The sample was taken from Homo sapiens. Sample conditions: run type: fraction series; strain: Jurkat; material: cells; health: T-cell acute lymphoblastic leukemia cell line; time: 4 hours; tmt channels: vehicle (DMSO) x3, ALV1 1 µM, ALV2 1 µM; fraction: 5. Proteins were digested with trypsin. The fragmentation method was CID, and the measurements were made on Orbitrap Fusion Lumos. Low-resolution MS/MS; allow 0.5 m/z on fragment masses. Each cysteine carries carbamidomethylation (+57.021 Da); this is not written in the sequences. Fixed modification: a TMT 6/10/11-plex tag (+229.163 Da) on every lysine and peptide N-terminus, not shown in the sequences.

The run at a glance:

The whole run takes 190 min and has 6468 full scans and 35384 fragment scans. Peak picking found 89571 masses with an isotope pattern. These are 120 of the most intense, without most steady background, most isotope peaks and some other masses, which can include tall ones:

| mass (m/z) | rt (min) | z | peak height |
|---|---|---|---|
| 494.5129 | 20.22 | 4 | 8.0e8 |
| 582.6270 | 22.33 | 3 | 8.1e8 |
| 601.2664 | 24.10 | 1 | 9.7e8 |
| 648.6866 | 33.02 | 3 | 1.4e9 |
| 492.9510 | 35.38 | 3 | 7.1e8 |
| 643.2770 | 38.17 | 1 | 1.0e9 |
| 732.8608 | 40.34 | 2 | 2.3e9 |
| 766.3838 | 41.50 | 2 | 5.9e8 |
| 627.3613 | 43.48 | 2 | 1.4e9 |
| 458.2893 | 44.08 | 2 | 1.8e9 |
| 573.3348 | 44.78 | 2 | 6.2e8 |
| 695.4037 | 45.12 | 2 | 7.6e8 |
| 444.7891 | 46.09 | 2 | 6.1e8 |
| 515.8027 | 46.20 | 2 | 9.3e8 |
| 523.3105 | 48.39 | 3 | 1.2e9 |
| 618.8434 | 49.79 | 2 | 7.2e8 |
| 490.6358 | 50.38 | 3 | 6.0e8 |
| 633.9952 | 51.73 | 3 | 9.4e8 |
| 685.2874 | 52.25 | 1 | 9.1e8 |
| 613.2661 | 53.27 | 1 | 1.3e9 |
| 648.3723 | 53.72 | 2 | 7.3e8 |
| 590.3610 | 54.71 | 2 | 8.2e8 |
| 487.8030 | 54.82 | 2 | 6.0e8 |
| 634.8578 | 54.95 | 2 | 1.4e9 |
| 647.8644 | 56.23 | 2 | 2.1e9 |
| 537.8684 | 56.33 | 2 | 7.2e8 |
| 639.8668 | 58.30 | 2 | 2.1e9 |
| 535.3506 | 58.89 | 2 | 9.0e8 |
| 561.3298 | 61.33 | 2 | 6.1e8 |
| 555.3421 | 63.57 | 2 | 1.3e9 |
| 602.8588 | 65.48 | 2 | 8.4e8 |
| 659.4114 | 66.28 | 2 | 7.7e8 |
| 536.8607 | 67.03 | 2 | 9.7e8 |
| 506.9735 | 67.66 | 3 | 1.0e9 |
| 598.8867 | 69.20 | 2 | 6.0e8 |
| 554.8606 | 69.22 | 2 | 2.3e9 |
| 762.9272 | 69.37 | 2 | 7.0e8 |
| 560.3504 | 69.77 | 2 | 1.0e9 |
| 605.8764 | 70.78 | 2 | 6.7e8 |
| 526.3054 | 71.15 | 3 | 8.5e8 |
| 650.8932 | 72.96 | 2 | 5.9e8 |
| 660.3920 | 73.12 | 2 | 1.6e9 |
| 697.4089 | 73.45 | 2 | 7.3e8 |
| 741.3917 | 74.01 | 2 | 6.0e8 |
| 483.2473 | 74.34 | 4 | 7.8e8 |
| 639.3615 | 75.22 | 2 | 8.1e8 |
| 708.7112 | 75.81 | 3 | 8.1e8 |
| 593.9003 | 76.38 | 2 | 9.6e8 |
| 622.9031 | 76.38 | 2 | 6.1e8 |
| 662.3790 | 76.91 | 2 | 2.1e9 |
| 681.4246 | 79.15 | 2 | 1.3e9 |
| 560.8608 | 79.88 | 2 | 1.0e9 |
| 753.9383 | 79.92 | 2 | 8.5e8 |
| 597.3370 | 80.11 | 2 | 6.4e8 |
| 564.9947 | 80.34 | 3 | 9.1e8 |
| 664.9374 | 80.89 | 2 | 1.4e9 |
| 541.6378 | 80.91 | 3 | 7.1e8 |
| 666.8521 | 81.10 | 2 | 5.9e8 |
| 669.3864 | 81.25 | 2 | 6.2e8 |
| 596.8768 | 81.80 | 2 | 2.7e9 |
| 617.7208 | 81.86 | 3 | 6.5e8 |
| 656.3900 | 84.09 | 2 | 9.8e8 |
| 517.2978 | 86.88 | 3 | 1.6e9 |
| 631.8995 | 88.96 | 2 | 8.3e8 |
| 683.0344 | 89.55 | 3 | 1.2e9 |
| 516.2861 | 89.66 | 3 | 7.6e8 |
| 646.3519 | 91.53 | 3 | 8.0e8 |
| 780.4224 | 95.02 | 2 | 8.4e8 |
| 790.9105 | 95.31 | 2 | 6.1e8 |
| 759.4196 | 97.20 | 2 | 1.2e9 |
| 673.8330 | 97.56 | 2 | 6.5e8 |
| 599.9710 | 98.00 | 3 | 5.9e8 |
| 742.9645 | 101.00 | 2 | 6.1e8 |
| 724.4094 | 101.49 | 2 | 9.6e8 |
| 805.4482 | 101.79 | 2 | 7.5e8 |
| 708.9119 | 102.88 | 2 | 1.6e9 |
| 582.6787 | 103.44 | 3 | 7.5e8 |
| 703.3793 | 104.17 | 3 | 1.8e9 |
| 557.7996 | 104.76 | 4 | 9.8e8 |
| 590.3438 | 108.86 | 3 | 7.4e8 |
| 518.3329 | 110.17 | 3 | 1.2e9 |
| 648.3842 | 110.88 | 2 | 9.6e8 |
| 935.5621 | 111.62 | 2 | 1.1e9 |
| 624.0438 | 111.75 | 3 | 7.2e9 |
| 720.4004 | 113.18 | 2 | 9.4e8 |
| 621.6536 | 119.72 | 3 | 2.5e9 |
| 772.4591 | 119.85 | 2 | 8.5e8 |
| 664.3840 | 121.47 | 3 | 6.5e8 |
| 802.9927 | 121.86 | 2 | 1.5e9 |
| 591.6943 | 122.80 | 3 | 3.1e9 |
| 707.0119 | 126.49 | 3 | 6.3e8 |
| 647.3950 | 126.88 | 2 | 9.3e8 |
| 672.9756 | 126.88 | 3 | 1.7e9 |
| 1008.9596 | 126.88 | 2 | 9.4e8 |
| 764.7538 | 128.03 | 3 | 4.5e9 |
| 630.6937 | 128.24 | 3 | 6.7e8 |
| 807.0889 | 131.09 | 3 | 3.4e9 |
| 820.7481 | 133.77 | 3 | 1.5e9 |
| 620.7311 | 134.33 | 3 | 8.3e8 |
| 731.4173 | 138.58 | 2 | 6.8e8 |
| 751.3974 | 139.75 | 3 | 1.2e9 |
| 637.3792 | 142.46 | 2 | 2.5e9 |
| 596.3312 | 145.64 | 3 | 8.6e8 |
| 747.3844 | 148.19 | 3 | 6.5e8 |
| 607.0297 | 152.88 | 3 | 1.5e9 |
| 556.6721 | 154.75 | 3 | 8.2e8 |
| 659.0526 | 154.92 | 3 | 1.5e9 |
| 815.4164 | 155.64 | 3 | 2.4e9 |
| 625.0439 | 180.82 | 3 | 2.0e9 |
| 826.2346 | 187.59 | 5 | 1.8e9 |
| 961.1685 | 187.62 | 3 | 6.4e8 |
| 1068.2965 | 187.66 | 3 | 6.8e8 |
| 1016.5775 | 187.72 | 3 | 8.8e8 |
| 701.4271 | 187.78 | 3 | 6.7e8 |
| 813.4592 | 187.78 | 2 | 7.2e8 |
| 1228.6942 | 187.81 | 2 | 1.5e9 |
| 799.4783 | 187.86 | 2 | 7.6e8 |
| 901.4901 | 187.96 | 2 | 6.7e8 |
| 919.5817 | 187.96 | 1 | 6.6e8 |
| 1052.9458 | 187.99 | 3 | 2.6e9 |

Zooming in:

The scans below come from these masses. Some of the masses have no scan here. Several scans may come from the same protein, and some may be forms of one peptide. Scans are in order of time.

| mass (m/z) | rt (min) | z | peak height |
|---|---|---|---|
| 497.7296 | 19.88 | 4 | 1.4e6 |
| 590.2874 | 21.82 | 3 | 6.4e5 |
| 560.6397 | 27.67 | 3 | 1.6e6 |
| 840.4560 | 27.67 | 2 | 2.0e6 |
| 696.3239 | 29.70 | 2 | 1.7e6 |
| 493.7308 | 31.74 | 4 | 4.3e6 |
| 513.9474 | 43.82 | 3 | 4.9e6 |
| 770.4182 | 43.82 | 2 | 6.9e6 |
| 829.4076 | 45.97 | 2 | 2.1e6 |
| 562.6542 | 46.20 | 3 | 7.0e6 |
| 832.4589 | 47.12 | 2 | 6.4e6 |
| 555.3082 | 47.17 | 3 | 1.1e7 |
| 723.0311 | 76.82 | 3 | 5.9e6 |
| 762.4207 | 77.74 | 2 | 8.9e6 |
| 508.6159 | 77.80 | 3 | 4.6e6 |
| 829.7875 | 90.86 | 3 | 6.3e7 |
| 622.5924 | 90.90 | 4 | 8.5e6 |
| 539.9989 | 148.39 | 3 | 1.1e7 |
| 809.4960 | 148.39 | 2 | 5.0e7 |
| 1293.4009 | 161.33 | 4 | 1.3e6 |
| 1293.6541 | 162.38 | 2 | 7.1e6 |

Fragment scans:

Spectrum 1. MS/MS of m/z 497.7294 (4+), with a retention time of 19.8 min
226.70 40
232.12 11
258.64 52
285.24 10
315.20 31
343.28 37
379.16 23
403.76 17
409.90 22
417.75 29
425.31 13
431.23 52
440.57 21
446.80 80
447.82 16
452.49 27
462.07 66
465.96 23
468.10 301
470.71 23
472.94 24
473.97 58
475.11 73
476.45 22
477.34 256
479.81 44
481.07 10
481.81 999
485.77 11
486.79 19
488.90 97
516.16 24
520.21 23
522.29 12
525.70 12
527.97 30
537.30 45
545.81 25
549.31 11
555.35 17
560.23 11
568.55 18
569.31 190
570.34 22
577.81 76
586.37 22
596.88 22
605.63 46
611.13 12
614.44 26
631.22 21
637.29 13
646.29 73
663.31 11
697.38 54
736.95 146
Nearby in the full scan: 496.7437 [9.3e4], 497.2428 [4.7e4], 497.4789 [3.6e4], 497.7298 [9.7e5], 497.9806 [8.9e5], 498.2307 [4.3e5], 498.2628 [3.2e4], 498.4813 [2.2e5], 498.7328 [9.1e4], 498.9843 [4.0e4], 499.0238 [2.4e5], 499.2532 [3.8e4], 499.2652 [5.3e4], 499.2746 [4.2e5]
Fragment annotation: 315.20 [a(1)]; 343.28 [b(1)]; 379.16 [y(3)]; 468.10 [y(11)-H2O^3]; 516.16 [y(4)]; 520.21 [y(8)^2]; 569.31 [b(3)]; 570.34 [b(3)+i]; 577.81 [y(9)^2]; 631.22 [y(5)]; 646.29 [y(10)^2]; 697.38 [b(4)]; 736.95 [b(10)^2]
Shortlist:
1. LPEQHDCTFDHM(+15.99)GR, probability 99%

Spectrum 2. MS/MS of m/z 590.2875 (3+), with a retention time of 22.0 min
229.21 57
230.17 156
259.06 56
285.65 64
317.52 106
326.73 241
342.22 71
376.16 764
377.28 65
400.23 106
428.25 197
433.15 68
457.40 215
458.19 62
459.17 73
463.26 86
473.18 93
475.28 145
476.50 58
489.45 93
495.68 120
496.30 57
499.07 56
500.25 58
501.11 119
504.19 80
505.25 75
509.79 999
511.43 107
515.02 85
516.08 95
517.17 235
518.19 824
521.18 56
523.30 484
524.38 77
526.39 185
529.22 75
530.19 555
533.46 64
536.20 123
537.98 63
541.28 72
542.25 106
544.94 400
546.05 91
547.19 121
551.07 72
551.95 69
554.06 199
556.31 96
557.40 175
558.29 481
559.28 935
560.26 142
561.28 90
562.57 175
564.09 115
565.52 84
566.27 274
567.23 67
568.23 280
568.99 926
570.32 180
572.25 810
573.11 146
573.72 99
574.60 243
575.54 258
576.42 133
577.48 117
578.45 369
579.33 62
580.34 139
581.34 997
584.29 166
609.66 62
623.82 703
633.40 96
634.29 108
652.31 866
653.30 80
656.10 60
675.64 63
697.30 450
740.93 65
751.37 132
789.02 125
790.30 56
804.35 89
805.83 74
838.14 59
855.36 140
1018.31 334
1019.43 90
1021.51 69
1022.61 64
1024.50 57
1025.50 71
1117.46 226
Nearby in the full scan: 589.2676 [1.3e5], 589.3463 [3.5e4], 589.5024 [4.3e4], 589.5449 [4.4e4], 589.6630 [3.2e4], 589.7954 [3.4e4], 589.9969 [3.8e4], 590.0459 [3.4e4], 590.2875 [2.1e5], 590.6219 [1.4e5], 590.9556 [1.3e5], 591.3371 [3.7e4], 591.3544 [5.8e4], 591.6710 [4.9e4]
Fragment annotation: 326.73 [y(3)^2]; 376.16 [y(1)]; 377.28 [y(1)+i]; 428.25 [b(5)^2]; 509.79 [b(6)^2]; 523.30 [y(2)]; 524.38 [y(2)+i]; 559.28 [b(7)^2]; 584.29 [parent-H2O^3]; 623.82 [b(8)^2]; 634.29 [y(3)-H2O]; 652.31 [y(3)]; 653.30 [y(3)+i]; 697.30 [b(9)^2]; 751.37 [y(4)]; 855.36 [b(5)]; 1018.31 [b(6)]; 1019.43 [b(6)+i]; 1117.46 [b(7)]
Shortlist:
1. HDEEDYVEM(+15.99)K, probability 99%

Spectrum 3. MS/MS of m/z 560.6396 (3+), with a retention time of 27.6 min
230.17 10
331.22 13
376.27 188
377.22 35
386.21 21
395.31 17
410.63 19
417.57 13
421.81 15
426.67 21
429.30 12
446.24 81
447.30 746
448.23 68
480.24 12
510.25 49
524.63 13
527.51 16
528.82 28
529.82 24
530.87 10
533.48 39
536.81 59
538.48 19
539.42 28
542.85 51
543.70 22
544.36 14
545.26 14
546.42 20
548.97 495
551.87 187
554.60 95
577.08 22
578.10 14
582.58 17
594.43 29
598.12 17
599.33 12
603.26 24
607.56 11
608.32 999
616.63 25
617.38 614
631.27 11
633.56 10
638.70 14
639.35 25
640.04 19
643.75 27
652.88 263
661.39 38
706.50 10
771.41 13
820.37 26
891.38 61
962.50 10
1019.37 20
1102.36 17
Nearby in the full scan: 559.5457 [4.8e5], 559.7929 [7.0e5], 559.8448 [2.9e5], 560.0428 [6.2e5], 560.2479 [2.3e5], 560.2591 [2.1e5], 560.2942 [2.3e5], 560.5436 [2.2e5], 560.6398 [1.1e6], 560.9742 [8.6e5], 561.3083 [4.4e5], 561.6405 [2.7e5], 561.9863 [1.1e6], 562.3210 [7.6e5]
Fragment annotation: 376.27 [y(1)]; 377.22 [y(1)+i]; 386.21 [y(5)-H2O^2]; 446.24 [b(6)^2]; 447.30 [y(2)]; 448.23 [y(2)+i]; 510.25 [b(7)^2]; 551.87 [b(8)-H2O^2]; 554.60 [parent-H2O^3]; 608.32 [b(9)-H2O^2]; 617.38 [b(9)^2]; 643.75 [b(10)-H2O^2]; 652.88 [b(10)^2]; 661.39 [y(4)]; 820.37 [b(5)]; 891.38 [b(6)]; 1019.37 [b(7)]
Shortlist:
1. AQEM(+15.99)DAQTIAK, probability 99%

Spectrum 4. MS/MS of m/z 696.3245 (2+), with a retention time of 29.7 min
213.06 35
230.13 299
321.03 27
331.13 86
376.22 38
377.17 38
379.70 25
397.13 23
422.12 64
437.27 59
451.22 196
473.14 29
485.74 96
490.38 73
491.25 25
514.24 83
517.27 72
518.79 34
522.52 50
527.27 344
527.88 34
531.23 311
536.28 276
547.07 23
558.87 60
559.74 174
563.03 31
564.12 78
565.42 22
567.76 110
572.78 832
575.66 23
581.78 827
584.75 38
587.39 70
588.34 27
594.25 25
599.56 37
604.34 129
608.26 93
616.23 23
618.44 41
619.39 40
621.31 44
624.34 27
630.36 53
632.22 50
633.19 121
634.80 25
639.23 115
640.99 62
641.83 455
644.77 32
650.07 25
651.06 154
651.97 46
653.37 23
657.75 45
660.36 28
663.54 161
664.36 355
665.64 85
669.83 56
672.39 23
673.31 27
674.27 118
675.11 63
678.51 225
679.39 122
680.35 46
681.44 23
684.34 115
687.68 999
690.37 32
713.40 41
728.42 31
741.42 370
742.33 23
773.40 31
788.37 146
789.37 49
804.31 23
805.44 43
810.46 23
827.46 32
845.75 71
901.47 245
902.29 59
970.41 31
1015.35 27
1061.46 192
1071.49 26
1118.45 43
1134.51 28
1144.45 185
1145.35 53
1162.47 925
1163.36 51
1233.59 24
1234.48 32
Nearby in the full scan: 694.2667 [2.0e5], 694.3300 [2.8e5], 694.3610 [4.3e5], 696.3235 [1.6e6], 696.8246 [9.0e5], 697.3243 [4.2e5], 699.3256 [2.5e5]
Fragment annotation: 213.06 [y(2)-NH3]; 230.13 [y(2)]; 331.13 [y(3)]; 451.22 [b(5)^2]; 473.14 [y(4)-H2O]; 490.38 [b(2)]; 531.23 [b(6)^2]; 581.78 [b(7)^2]; 587.39 [b(3)-NH3]; 588.34 [b(3)-NH3+i]; 604.34 [b(3)]; 633.19 [y(5)-H2O]; 651.06 [y(5)]; 651.97 [y(5)+i]; 687.68 [parent-H2O^2]; 713.40 [a(4)]; 741.42 [b(4)]; 742.33 [b(4)+i]; 788.37 [y(6)]; 789.37 [y(6)+i]; 901.47 [b(5)]; 1015.35 [y(8)]; 1061.46 [b(6)]; 1134.51 [a(7)]; 1144.45 [b(7)-H2O]; 1145.35 [b(7)-H2O+i]; 1162.47 [b(7)]; 1163.36 [b(7)+i]
Shortlist:
1. FINHCCTPN, probability 99%

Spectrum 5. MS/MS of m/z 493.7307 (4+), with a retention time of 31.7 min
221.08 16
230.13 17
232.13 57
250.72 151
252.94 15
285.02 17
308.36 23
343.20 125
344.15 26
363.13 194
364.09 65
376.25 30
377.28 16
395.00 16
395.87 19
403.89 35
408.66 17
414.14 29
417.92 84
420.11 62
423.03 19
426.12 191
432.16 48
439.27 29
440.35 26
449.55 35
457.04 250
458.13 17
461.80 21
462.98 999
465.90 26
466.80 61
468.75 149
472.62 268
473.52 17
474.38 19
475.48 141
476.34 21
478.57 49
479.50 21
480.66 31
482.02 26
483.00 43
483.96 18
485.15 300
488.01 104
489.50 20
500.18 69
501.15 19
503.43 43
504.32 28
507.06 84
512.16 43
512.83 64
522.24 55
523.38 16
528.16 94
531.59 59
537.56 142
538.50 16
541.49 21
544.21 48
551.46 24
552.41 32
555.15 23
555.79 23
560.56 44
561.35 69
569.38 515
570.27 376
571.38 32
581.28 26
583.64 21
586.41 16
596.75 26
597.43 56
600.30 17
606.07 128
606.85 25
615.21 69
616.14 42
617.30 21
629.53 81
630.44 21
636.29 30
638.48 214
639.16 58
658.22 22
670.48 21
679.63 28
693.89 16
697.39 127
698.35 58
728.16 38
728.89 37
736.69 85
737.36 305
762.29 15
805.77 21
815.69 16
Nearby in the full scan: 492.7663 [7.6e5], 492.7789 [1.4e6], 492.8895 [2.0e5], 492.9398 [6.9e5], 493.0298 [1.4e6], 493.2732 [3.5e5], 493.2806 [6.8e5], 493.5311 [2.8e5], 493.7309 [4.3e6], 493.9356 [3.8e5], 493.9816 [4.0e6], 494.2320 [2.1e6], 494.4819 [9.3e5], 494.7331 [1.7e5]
Relative to scan 1, the neutral mass is about 15.99 Da lighter. Recurring here: scan 1's b(1), b(3), b(4) and b(10)^2. Moved by the same mass, divided by the ion's charge: that scan's y(3) to 363.13, y(4) to 500.18, y(5) to 615.21, y(10)^2 to 638.48.
Fragment annotation: 232.13 [y(2)]; 250.72 [y(4)^2]; 343.20 [b(1)]; 363.13 [y(3)]; 364.09 [y(3)+i]; 417.92 [b(5)^2]; 426.12 [y(10)^3]; 432.16 [y(7)^2]; 468.75 [y(11)^3]; 475.48 [b(6)^2]; 500.18 [y(4)]; 501.15 [y(4)+i]; 569.38 [b(3)]; 606.07 [b(8)^2]; 615.21 [y(5)]; 638.48 [y(10)^2]; 697.39 [b(4)]; 698.35 [b(4)+i]; 736.69 [b(10)^2]
Shortlist:
1. LPEQHDCTFDHMGR, probability 99%

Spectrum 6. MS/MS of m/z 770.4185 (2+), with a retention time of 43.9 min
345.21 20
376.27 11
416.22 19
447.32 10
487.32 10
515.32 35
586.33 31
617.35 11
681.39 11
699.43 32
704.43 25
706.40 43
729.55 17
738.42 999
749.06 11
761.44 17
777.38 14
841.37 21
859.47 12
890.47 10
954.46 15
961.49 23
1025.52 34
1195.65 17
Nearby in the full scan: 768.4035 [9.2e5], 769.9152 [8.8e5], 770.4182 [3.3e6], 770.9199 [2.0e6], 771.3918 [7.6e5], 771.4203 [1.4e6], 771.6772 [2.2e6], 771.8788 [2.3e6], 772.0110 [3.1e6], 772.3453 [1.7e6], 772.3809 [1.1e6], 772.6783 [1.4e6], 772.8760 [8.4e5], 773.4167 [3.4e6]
Fragment annotation: 345.21 [b(1)]; 376.27 [y(1)]; 416.22 [b(2)]; 447.32 [y(2)]; 487.32 [a(3)]; 515.32 [b(3)]; 586.33 [b(4)]; 699.43 [b(5)]; 859.47 [b(6)]; 1025.52 [y(7)]
Shortlist:
1. DAVALCSM(+15.99)AK, probability 99%

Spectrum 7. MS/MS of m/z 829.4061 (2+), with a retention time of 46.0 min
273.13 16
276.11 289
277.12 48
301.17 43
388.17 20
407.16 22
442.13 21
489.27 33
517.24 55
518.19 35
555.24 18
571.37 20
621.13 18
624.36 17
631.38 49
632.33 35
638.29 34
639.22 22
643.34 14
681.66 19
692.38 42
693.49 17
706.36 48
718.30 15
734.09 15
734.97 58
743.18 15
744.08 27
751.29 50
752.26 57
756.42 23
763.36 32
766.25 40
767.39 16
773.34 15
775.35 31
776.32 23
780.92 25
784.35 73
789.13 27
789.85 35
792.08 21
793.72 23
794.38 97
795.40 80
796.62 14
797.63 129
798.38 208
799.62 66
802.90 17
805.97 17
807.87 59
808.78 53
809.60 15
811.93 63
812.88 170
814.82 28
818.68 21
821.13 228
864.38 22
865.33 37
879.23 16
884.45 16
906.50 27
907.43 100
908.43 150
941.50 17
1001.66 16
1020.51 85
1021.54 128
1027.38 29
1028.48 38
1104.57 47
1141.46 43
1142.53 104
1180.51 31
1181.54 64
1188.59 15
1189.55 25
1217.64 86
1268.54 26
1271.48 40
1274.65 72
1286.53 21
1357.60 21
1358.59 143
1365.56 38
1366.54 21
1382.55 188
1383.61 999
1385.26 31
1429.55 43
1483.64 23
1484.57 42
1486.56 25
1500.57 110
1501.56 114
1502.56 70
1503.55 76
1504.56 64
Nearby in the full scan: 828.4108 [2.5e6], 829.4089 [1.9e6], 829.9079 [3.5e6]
Fragment annotation: 273.13 [a(1)]; 276.11 [y(2)]; 301.17 [b(1)]; 388.17 [b(2)]; 489.27 [a(3)]; 517.24 [b(3)]; 571.37 [y(9)^2]; 631.38 [b(4)]; 638.29 [y(5)]; 751.29 [y(6)]; 794.38 [b(5)]; 821.13 [parent-NH3^2]; 864.38 [y(7)]; 907.43 [b(6)]; 1020.51 [b(7)]; 1027.38 [y(8)]; 1141.46 [y(9)]; 1180.51 [b(8)]; 1357.60 [y(11)]; 1365.56 [b(10)-NH3]; 1366.54 [b(10)-NH3+i]; 1382.55 [b(10)]; 1483.64 [b(11)]
Shortlist:
1. ASENYILCSDTR, probability 99%

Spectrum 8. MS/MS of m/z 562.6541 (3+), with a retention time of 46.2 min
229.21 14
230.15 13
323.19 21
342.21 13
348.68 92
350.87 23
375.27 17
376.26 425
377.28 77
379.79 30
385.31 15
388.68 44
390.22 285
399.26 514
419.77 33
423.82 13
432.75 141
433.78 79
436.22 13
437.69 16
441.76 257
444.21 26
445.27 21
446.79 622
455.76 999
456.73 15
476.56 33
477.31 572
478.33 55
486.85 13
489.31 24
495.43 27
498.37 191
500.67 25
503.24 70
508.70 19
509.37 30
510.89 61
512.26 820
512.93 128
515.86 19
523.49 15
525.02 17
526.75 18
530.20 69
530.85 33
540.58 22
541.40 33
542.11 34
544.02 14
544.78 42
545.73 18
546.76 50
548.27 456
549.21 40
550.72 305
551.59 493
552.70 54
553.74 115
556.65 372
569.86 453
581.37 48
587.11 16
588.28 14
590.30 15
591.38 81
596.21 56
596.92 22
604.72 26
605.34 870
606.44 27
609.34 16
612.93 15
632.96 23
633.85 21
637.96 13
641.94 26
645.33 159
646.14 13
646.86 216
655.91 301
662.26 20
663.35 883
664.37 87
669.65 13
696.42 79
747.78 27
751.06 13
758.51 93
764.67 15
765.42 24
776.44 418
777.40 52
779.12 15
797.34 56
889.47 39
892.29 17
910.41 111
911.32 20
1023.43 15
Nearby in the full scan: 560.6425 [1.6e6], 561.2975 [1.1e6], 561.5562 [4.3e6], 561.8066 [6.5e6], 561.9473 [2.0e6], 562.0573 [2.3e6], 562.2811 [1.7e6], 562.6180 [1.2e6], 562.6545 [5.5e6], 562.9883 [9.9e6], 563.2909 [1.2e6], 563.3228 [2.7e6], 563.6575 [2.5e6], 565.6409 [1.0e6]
Fragment annotation: 348.68 [b(4)^2]; 376.26 [y(1)]; 377.28 [y(1)+i]; 388.68 [y(5)^2]; 390.22 [b(5)-H2O^2]; 399.26 [b(5)^2]; 444.21 [b(2)]; 446.79 [b(6)-H2O^2]; 455.76 [b(6)^2]; 477.31 [y(2)]; 478.33 [y(2)+i]; 512.26 [b(7)^2]; 548.27 [y(3)]; 549.21 [y(3)+i]; 553.74 [y(8)^2]; 556.65 [parent-H2O^3]; 569.86 [b(8)^2]; 581.37 [b(3)]; 605.34 [b(9)^2]; 645.33 [y(4)-H2O]; 646.14 [y(4)-H2O+i]; 646.86 [b(10)-H2O^2]; 655.91 [b(10)^2]; 663.35 [y(4)]; 664.37 [y(4)+i]; 696.42 [b(4)]; 776.44 [y(5)]; 777.40 [y(5)+i]; 797.34 [b(5)]; 889.47 [y(6)]; 910.41 [b(6)]; 911.32 [b(6)+i]
Shortlist:
1. VDHDTIIDATK, probability 99%

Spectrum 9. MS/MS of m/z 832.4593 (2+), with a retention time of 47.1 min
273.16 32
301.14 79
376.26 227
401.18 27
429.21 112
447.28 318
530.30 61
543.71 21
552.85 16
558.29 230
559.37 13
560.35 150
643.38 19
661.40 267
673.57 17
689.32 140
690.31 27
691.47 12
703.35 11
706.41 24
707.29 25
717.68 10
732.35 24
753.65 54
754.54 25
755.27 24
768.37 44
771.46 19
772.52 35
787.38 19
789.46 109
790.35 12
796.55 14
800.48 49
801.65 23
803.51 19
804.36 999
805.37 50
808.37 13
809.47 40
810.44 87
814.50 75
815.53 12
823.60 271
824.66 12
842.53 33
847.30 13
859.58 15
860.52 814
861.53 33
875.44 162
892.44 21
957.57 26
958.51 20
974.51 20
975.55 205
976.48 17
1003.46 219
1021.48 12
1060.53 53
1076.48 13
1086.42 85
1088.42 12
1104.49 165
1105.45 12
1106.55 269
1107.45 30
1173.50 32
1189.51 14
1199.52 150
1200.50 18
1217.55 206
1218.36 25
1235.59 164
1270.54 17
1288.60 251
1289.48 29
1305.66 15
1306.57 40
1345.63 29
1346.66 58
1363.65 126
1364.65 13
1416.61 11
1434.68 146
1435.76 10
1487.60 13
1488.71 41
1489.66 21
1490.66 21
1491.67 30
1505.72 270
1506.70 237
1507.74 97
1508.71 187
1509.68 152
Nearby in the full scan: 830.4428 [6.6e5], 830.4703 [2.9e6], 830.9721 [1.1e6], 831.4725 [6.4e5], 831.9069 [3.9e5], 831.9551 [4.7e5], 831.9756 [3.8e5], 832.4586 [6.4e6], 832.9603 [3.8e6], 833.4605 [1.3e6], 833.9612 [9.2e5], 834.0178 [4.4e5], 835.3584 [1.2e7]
Compared with scan 3, this peptide measures about 15.99 Da lighter. The peaks in common include scan 3's y(1), y(2) and y(4). Shifted by that mass: that scan's b(5) to 804.36, b(6) to 875.44, b(7) to 1003.46.
Fragment annotation: 273.16 [a(1)]; 301.14 [b(1)]; 376.26 [y(1)]; 401.18 [a(2)]; 429.21 [b(2)]; 447.28 [y(2)]; 530.30 [a(3)]; 558.29 [b(3)]; 559.37 [b(3)+i]; 560.35 [y(3)]; 661.40 [y(4)]; 689.32 [b(4)]; 690.31 [b(4)+i]; 772.52 [y(5)-NH3]; 789.46 [y(5)]; 790.35 [y(5)+i]; 804.36 [b(5)]; 805.37 [b(5)+i]; 823.60 [parent-H2O^2]; 842.53 [y(6)-H2O]; 860.52 [y(6)]; 861.53 [y(6)+i]; 875.44 [b(6)]; 957.57 [y(7)-H2O]; 975.55 [y(7)]; 976.48 [y(7)+i]; 1003.46 [b(7)]; 1086.42 [b(8)-H2O]; 1104.49 [b(8)]; 1105.45 [b(8)+i]; 1106.55 [y(8)]; 1107.45 [y(8)+i]; 1199.52 [b(9)-H2O]; 1217.55 [b(9)]; 1218.36 [b(9)+i]; 1235.59 [y(9)]; 1288.60 [b(10)]; 1289.48 [b(10)+i]; 1345.63 [y(10)-H2O]; 1346.66 [y(10)-NH3]; 1363.65 [y(10)]; 1364.65 [y(10)+i]
Shortlist:
1. AQEMDAQTIAK, probability 99%

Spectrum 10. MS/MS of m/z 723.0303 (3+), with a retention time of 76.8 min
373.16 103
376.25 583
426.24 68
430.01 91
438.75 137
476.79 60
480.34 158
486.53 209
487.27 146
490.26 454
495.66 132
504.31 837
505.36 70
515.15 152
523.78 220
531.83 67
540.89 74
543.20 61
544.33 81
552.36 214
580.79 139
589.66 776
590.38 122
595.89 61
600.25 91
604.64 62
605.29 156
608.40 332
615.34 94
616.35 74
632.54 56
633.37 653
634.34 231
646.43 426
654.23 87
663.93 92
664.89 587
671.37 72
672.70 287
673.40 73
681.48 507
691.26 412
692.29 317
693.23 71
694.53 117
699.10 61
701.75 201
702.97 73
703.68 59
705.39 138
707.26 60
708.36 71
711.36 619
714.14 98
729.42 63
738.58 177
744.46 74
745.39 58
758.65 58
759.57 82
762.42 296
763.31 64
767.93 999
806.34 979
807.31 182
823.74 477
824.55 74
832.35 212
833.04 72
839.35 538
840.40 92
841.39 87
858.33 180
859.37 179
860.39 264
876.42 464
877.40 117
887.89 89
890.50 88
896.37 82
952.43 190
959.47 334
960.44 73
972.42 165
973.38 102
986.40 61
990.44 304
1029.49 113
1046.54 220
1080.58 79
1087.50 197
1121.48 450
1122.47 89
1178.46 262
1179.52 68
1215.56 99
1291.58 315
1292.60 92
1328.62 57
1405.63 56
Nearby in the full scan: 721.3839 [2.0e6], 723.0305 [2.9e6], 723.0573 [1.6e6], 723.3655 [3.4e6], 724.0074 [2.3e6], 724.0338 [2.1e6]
Fragment annotation: 376.25 [y(1)]; 438.75 [y(5)^2]; 495.66 [b(7)^2]; 504.31 [y(2)]; 505.36 [y(2)+i]; 523.78 [y(7)^2]; 552.36 [b(8)-H2O^2]; 589.66 [b(9)^2 or y(8)^2]; 615.34 [y(3)-H2O]; 633.37 [y(3)]; 634.34 [y(3)+i]; 646.43 [b(10)^2]; 673.40 [b(4)-H2O]; 681.48 [y(10)^2]; 691.26 [b(4)]; 694.53 [b(11)-H2O^2]; 744.46 [y(4)-H2O]; 762.42 [y(4)]; 763.31 [y(4)+i]; 767.93 [b(12)^2]; 806.34 [b(5)]; 807.31 [b(5)+i]; 832.35 [b(13)^2]; 876.42 [y(5)]; 877.40 [y(5)+i]; 896.37 [b(14)^2]; 972.42 [b(7)-H2O or y(6)-NH3]; 990.44 [b(7)]; 1029.49 [y(7)-NH3]; 1046.54 [y(7)]; 1121.48 [b(8)]; 1122.47 [b(8)+i]; 1178.46 [b(9)]; 1179.52 [b(9)+i]; 1291.58 [b(10)]; 1292.60 [b(10)+i]; 1405.63 [b(11)]
Shortlist:
1. TSCIDPSMGLNEEQK, probability 99%

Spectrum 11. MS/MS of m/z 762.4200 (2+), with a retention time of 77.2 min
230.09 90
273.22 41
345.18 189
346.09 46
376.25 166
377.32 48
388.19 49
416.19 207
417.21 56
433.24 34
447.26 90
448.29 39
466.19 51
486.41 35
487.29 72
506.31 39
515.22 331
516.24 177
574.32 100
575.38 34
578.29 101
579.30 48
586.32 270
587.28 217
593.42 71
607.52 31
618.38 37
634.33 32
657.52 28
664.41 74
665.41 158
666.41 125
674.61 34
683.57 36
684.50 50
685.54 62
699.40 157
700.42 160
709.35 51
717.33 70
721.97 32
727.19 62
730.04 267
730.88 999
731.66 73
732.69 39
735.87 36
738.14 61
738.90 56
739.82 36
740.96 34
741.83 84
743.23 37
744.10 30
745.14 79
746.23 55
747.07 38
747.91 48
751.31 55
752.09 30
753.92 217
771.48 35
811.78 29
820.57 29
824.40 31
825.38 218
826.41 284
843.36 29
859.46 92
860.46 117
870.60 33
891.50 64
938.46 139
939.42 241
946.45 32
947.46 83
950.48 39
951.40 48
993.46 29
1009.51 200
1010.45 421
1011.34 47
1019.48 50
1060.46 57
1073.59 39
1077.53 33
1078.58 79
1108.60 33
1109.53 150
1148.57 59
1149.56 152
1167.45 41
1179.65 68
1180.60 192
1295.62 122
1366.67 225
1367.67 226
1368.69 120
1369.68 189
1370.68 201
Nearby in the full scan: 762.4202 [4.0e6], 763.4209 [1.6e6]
Relative to scan 6, this peptide measures about 16.00 Da lighter. Recurring here: that scan's b(1), b(2), b(3), b(4), b(5), b(6), y(1) and y(2). Shifted by that mass: scan 6's y(7) to 1009.51.
Fragment annotation: 345.18 [b(1)]; 376.25 [y(1)]; 377.32 [y(1)+i]; 388.19 [a(2)]; 416.19 [b(2)]; 417.21 [b(2)+i]; 447.26 [y(2)]; 487.29 [a(3)]; 515.22 [b(3)]; 578.29 [y(3)]; 579.30 [y(3)+i]; 586.32 [b(4)]; 665.41 [y(4)]; 699.40 [b(5)]; 825.38 [y(5)]; 859.46 [b(6)]; 938.46 [y(6)]; 946.45 [b(7)]; 1009.51 [y(7)]; 1077.53 [b(8)]; 1108.60 [y(8)]; 1148.57 [b(9)]; 1179.65 [y(9)]
Shortlist:
1. DAVALCSMAK, probability 99%

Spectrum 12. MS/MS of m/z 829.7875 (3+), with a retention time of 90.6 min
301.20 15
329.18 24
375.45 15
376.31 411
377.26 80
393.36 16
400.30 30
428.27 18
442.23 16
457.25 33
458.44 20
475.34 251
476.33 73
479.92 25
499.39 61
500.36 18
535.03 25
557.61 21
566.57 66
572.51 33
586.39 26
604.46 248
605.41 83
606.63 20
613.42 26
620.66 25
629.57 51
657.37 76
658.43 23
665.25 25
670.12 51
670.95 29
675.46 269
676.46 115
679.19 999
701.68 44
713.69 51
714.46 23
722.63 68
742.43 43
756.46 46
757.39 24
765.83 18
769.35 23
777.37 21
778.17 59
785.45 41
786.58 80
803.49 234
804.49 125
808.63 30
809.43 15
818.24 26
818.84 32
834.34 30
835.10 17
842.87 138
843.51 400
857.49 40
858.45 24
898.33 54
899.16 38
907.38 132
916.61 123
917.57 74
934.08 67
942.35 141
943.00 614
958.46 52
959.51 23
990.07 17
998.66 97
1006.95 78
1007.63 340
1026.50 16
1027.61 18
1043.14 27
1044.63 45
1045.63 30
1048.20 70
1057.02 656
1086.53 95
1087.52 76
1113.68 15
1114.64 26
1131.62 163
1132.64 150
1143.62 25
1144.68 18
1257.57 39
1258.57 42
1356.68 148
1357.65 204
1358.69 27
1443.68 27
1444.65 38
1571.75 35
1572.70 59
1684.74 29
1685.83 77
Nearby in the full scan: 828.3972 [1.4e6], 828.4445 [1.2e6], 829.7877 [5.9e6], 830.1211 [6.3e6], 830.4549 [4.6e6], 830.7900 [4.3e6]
Fragment annotation: 301.20 [b(1)]; 376.31 [y(1)]; 377.26 [y(1)+i]; 400.30 [b(2)]; 475.34 [y(2)]; 476.33 [y(2)+i]; 499.39 [b(3)]; 500.36 [b(3)+i]; 586.39 [y(3)-H2O]; 604.46 [y(3)]; 605.41 [y(3)+i]; 613.42 [b(4)]; 657.37 [y(4)-H2O]; 675.46 [y(4)]; 676.46 [y(4)+i]; 679.19 [b(11)^2]; 742.43 [b(5)]; 777.37 [b(13)-H2O^2]; 785.45 [y(5)-H2O]; 803.49 [y(5)]; 804.49 [y(5)+i]; 842.87 [b(14)^2]; 857.49 [b(6)]; 858.45 [b(6)+i]; 907.38 [b(15)^2]; 916.61 [y(6)]; 917.57 [y(6)+i]; 942.35 [b(16)^2]; 958.46 [b(7)]; 959.51 [b(7)+i]; 1057.02 [b(18)^2]; 1086.53 [b(8)]; 1087.52 [b(8)+i]; 1114.64 [y(8)-NH3]; 1131.62 [y(8)]; 1143.62 [b(9)]; 1144.68 [b(9)+i]; 1257.57 [b(10)]; 1356.68 [b(11)]; 1443.68 [b(12)]; 1571.75 [b(13)]
Shortlist:
1. AVVNEDTQGNVSQLQAEVK, probability 99%

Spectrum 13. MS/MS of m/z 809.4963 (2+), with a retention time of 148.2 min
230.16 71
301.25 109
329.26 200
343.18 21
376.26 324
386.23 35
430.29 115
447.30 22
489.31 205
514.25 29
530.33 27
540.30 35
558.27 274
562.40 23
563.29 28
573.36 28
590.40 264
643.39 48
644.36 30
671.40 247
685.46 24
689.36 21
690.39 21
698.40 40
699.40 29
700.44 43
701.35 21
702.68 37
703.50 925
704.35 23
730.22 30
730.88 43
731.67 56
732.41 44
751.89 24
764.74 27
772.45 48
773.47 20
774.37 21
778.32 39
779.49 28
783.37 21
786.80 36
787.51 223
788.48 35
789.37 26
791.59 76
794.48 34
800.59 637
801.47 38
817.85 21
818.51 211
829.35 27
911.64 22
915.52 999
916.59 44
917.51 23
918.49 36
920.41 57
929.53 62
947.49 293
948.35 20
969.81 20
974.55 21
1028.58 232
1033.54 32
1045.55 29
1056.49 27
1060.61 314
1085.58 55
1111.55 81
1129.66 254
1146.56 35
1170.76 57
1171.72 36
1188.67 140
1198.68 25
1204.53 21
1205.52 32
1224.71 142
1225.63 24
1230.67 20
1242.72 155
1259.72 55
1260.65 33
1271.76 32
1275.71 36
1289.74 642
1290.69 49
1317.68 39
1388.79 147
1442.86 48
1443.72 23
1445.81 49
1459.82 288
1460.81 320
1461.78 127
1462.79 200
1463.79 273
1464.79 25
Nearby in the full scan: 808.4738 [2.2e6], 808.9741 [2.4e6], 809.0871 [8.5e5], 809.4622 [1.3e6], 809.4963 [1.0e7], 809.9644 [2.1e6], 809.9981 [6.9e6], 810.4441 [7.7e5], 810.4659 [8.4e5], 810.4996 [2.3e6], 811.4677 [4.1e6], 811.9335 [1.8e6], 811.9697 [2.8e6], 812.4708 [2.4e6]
Fragment annotation: 301.25 [a(1)]; 329.26 [b(1)]; 376.26 [y(1)]; 430.29 [b(2)]; 489.31 [y(2)]; 530.33 [a(3)]; 540.30 [b(3)-H2O]; 558.27 [b(3)]; 573.36 [y(3)-NH3]; 590.40 [y(3)]; 643.39 [a(4)]; 671.40 [b(4)]; 685.46 [y(4)-H2O]; 703.50 [y(4)]; 704.35 [y(4)+i]; 772.45 [a(5)]; 783.37 [b(5)-NH3]; 800.59 [parent-H2O^2]; 818.51 [y(5)]; 915.52 [b(6)]; 916.59 [b(6)+i]; 929.53 [y(6)-H2O]; 947.49 [y(6)]; 948.35 [y(6)+i]; 1028.58 [b(7)]; 1060.61 [y(7)]; 1111.55 [b(8)-H2O]; 1129.66 [b(8)]; 1170.76 [y(8)-H2O]; 1188.67 [y(8)]; 1224.71 [b(9)-H2O]; 1242.72 [b(9)]; 1271.76 [y(9)-H2O]; 1289.74 [y(9)]; 1290.69 [y(9)+i]
Shortlist:
1. VTQLEDLTLK, probability 99%

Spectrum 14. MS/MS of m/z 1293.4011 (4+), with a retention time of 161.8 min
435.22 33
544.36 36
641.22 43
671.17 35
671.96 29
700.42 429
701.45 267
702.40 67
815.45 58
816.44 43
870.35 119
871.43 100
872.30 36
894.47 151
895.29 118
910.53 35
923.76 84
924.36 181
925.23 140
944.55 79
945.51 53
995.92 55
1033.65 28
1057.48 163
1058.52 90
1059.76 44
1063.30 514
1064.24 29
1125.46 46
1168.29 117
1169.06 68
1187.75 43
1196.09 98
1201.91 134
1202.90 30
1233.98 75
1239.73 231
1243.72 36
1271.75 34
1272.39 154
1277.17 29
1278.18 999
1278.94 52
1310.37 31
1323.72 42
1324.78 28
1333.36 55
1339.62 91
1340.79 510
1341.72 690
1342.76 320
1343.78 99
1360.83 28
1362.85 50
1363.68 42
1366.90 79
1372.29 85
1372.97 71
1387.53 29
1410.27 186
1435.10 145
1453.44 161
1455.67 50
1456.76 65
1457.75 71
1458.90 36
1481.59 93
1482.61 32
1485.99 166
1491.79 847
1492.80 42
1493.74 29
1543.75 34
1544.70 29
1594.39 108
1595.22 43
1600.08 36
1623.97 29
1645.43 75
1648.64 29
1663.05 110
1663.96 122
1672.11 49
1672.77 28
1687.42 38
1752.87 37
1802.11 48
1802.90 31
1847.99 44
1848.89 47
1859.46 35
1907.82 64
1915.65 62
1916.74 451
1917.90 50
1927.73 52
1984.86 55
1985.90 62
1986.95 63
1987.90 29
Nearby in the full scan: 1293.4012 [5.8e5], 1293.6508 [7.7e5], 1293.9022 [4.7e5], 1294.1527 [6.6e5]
Fragment annotation: 544.36 [b(3)]; 641.22 [b(4)]; 700.42 [y(4)]; 815.45 [y(5)]; 870.35 [b(6)]; 894.47 [b(20)^3]; 923.76 [b(21)^3]; 924.36 [b(12)^2]; 944.55 [y(6)]; 945.51 [y(6)+i]; 1057.48 [y(7)]; 1058.52 [y(7)+i]; 1063.30 [b(25)^3]; 1168.29 [b(27)^3]; 1201.91 [b(28)^3 or y(19)^2]; 1243.72 [y(9)]; 1323.72 [y(10)-NH3]; 1324.78 [y(10)-NH3+i]; 1340.79 [y(10)]; 1372.29 [b(33)^3]; 1455.67 [y(11)]; 1847.99 [b(12)]; 1848.89 [b(12)+i]; 1984.86 [y(15)]; 1985.90 [y(15)+i]
Shortlist:
1. GQEPNDTN(+0.98)QYLKPPSRPSPDSSESDWETLDPSVLEDPNLK, probability 10%
2. GQEPN(+0.98)DTNQYLKPPSRPSPDSSESDWETLDPSVLEDPNLK, probability 10%
3. GQEPNDTNQYLKPPSRPSPDSSESDWETLDPSVLEDPNLK with an M+1 precursor, probability 10%
4. something else, probability 70%

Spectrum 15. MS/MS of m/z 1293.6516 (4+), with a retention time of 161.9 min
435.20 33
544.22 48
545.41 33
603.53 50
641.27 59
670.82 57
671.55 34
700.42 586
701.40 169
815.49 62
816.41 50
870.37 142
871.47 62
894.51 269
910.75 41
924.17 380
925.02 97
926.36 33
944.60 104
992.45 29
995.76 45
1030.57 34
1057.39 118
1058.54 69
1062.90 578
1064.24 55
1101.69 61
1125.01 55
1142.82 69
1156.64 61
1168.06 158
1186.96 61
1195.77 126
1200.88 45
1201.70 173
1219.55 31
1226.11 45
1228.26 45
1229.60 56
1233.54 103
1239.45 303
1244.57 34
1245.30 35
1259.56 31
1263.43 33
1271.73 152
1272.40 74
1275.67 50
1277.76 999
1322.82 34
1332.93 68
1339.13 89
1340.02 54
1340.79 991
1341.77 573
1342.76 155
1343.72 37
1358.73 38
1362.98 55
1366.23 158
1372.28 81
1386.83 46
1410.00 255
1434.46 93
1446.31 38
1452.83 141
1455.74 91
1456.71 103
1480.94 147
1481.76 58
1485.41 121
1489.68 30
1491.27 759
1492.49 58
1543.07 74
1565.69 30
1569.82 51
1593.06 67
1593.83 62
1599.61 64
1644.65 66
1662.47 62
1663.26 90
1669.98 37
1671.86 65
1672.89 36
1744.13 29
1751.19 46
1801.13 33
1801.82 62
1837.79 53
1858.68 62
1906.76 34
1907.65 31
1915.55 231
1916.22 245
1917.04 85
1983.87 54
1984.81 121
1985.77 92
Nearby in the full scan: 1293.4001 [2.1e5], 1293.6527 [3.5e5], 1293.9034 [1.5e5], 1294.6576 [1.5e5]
Fragment annotation: 544.22 [b(3)]; 603.53 [y(3)]; 641.27 [b(4)]; 700.42 [y(4)]; 701.40 [y(4)+i]; 815.49 [y(5)]; 870.37 [b(6)]; 871.47 [b(6)+i]; 894.51 [b(20)^3]; 924.17 [b(12)^2]; 944.60 [y(6)]; 1057.39 [y(7) or a(8)]; 1062.90 [b(25)^3]; 1156.64 [y(8)]; 1277.76 [b(30)^3]; 1340.79 [y(10) or b(20)^2]; 1434.46 [y(34)^3 or y(24)-H2O^2]; 1455.74 [y(11)]; 1456.71 [y(11)+i]; 1489.68 [b(11)]; 1662.47 [y(28)^2]; 1669.98 [y(13)]; 1915.55 [b(30)^2]; 1984.81 [y(15)]; 1985.77 [y(15)+i]
Shortlist:
1. GQEPNDTNQYLKPPSRPSPDSSESDWETLDPSVLEDPNLK with an M+2 precursor, probability 95%

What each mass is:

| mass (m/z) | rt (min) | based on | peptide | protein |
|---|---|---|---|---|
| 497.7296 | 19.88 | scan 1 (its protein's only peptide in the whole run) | LPEQHDCTFDHM(+15.99)GR | ZFAND3 (rests on one peptide) |
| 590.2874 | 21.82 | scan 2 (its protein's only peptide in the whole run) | HDEEDYVEM(+15.99)K | SUDS3 (rests on one peptide) |
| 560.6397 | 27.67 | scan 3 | AQEM(+15.99)DAQTIAK | KIF15 |
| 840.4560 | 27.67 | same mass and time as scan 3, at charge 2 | AQEM(+15.99)DAQTIAK | KIF15 |
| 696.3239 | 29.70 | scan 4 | FINHCCTPN | SETD1A |
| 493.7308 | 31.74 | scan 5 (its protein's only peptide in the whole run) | LPEQHDCTFDHMGR | ZFAND3 (rests on one peptide) |
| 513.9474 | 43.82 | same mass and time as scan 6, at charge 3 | DAVALCSM(+15.99)AK | ACAD8 |
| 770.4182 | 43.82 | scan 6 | DAVALCSM(+15.99)AK | ACAD8 |
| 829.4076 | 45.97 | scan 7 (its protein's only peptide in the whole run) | ASENYILCSDTR | TAF4B (rests on one peptide) |
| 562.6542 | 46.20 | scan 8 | VDHDTIIDATK | SETD1A (or a close relative) |
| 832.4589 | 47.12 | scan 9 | AQEMDAQTIAK | KIF15 |
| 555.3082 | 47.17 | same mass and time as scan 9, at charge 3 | AQEMDAQTIAK | KIF15 |
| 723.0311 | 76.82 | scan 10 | TSCIDPSMGLNEEQK | ACAD8 |
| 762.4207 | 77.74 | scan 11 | DAVALCSMAK | ACAD8 |
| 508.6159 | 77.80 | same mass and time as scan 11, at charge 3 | DAVALCSMAK | ACAD8 |
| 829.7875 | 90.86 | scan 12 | AVVNEDTQGNVSQLQAEVK | KIF15 |
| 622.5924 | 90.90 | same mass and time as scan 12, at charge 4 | AVVNEDTQGNVSQLQAEVK | KIF15 |
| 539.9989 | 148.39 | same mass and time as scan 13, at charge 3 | VTQLEDLTLK | KIF15 |
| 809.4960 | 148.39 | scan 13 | VTQLEDLTLK | KIF15 |
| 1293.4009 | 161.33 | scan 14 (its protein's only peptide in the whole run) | GQEPNDTN(+0.98)QYLKPPSRPSPDSSESDWETLDPSVLEDPNLK (only a guess) | AVL9, if the peptide is right (rests on one peptide) |
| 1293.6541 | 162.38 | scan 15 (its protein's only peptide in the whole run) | GQEPNDTNQYLKPPSRPSPDSSESDWETLDPSVLEDPNLK with an M+2 precursor | AVL9 (rests on one peptide) |

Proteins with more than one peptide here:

- Scans 3, 9, 12 and 13: 3 peptides of Kinesin-like protein KIF15 (KIF15, Q9NS87). These scans cover residues 367-385, 439-448 and 536-546 of its 1388 residues.
- Scans 4 and 8: 2 peptides of Histone-lysine N-methyltransferase SETD1A (SETD1A, O15047). These scans cover residues 1627-1637 and 1644-1652 of its 1707 residues. 1 of the peptides could also come from a close relative.
- Scans 6, 10 and 11: 2 peptides of Isobutyryl-CoA dehydrogenase, mitochondrial (ACAD8, Q9UKU7). These scans cover residues 32-46 and 346-355 of its 415 residues.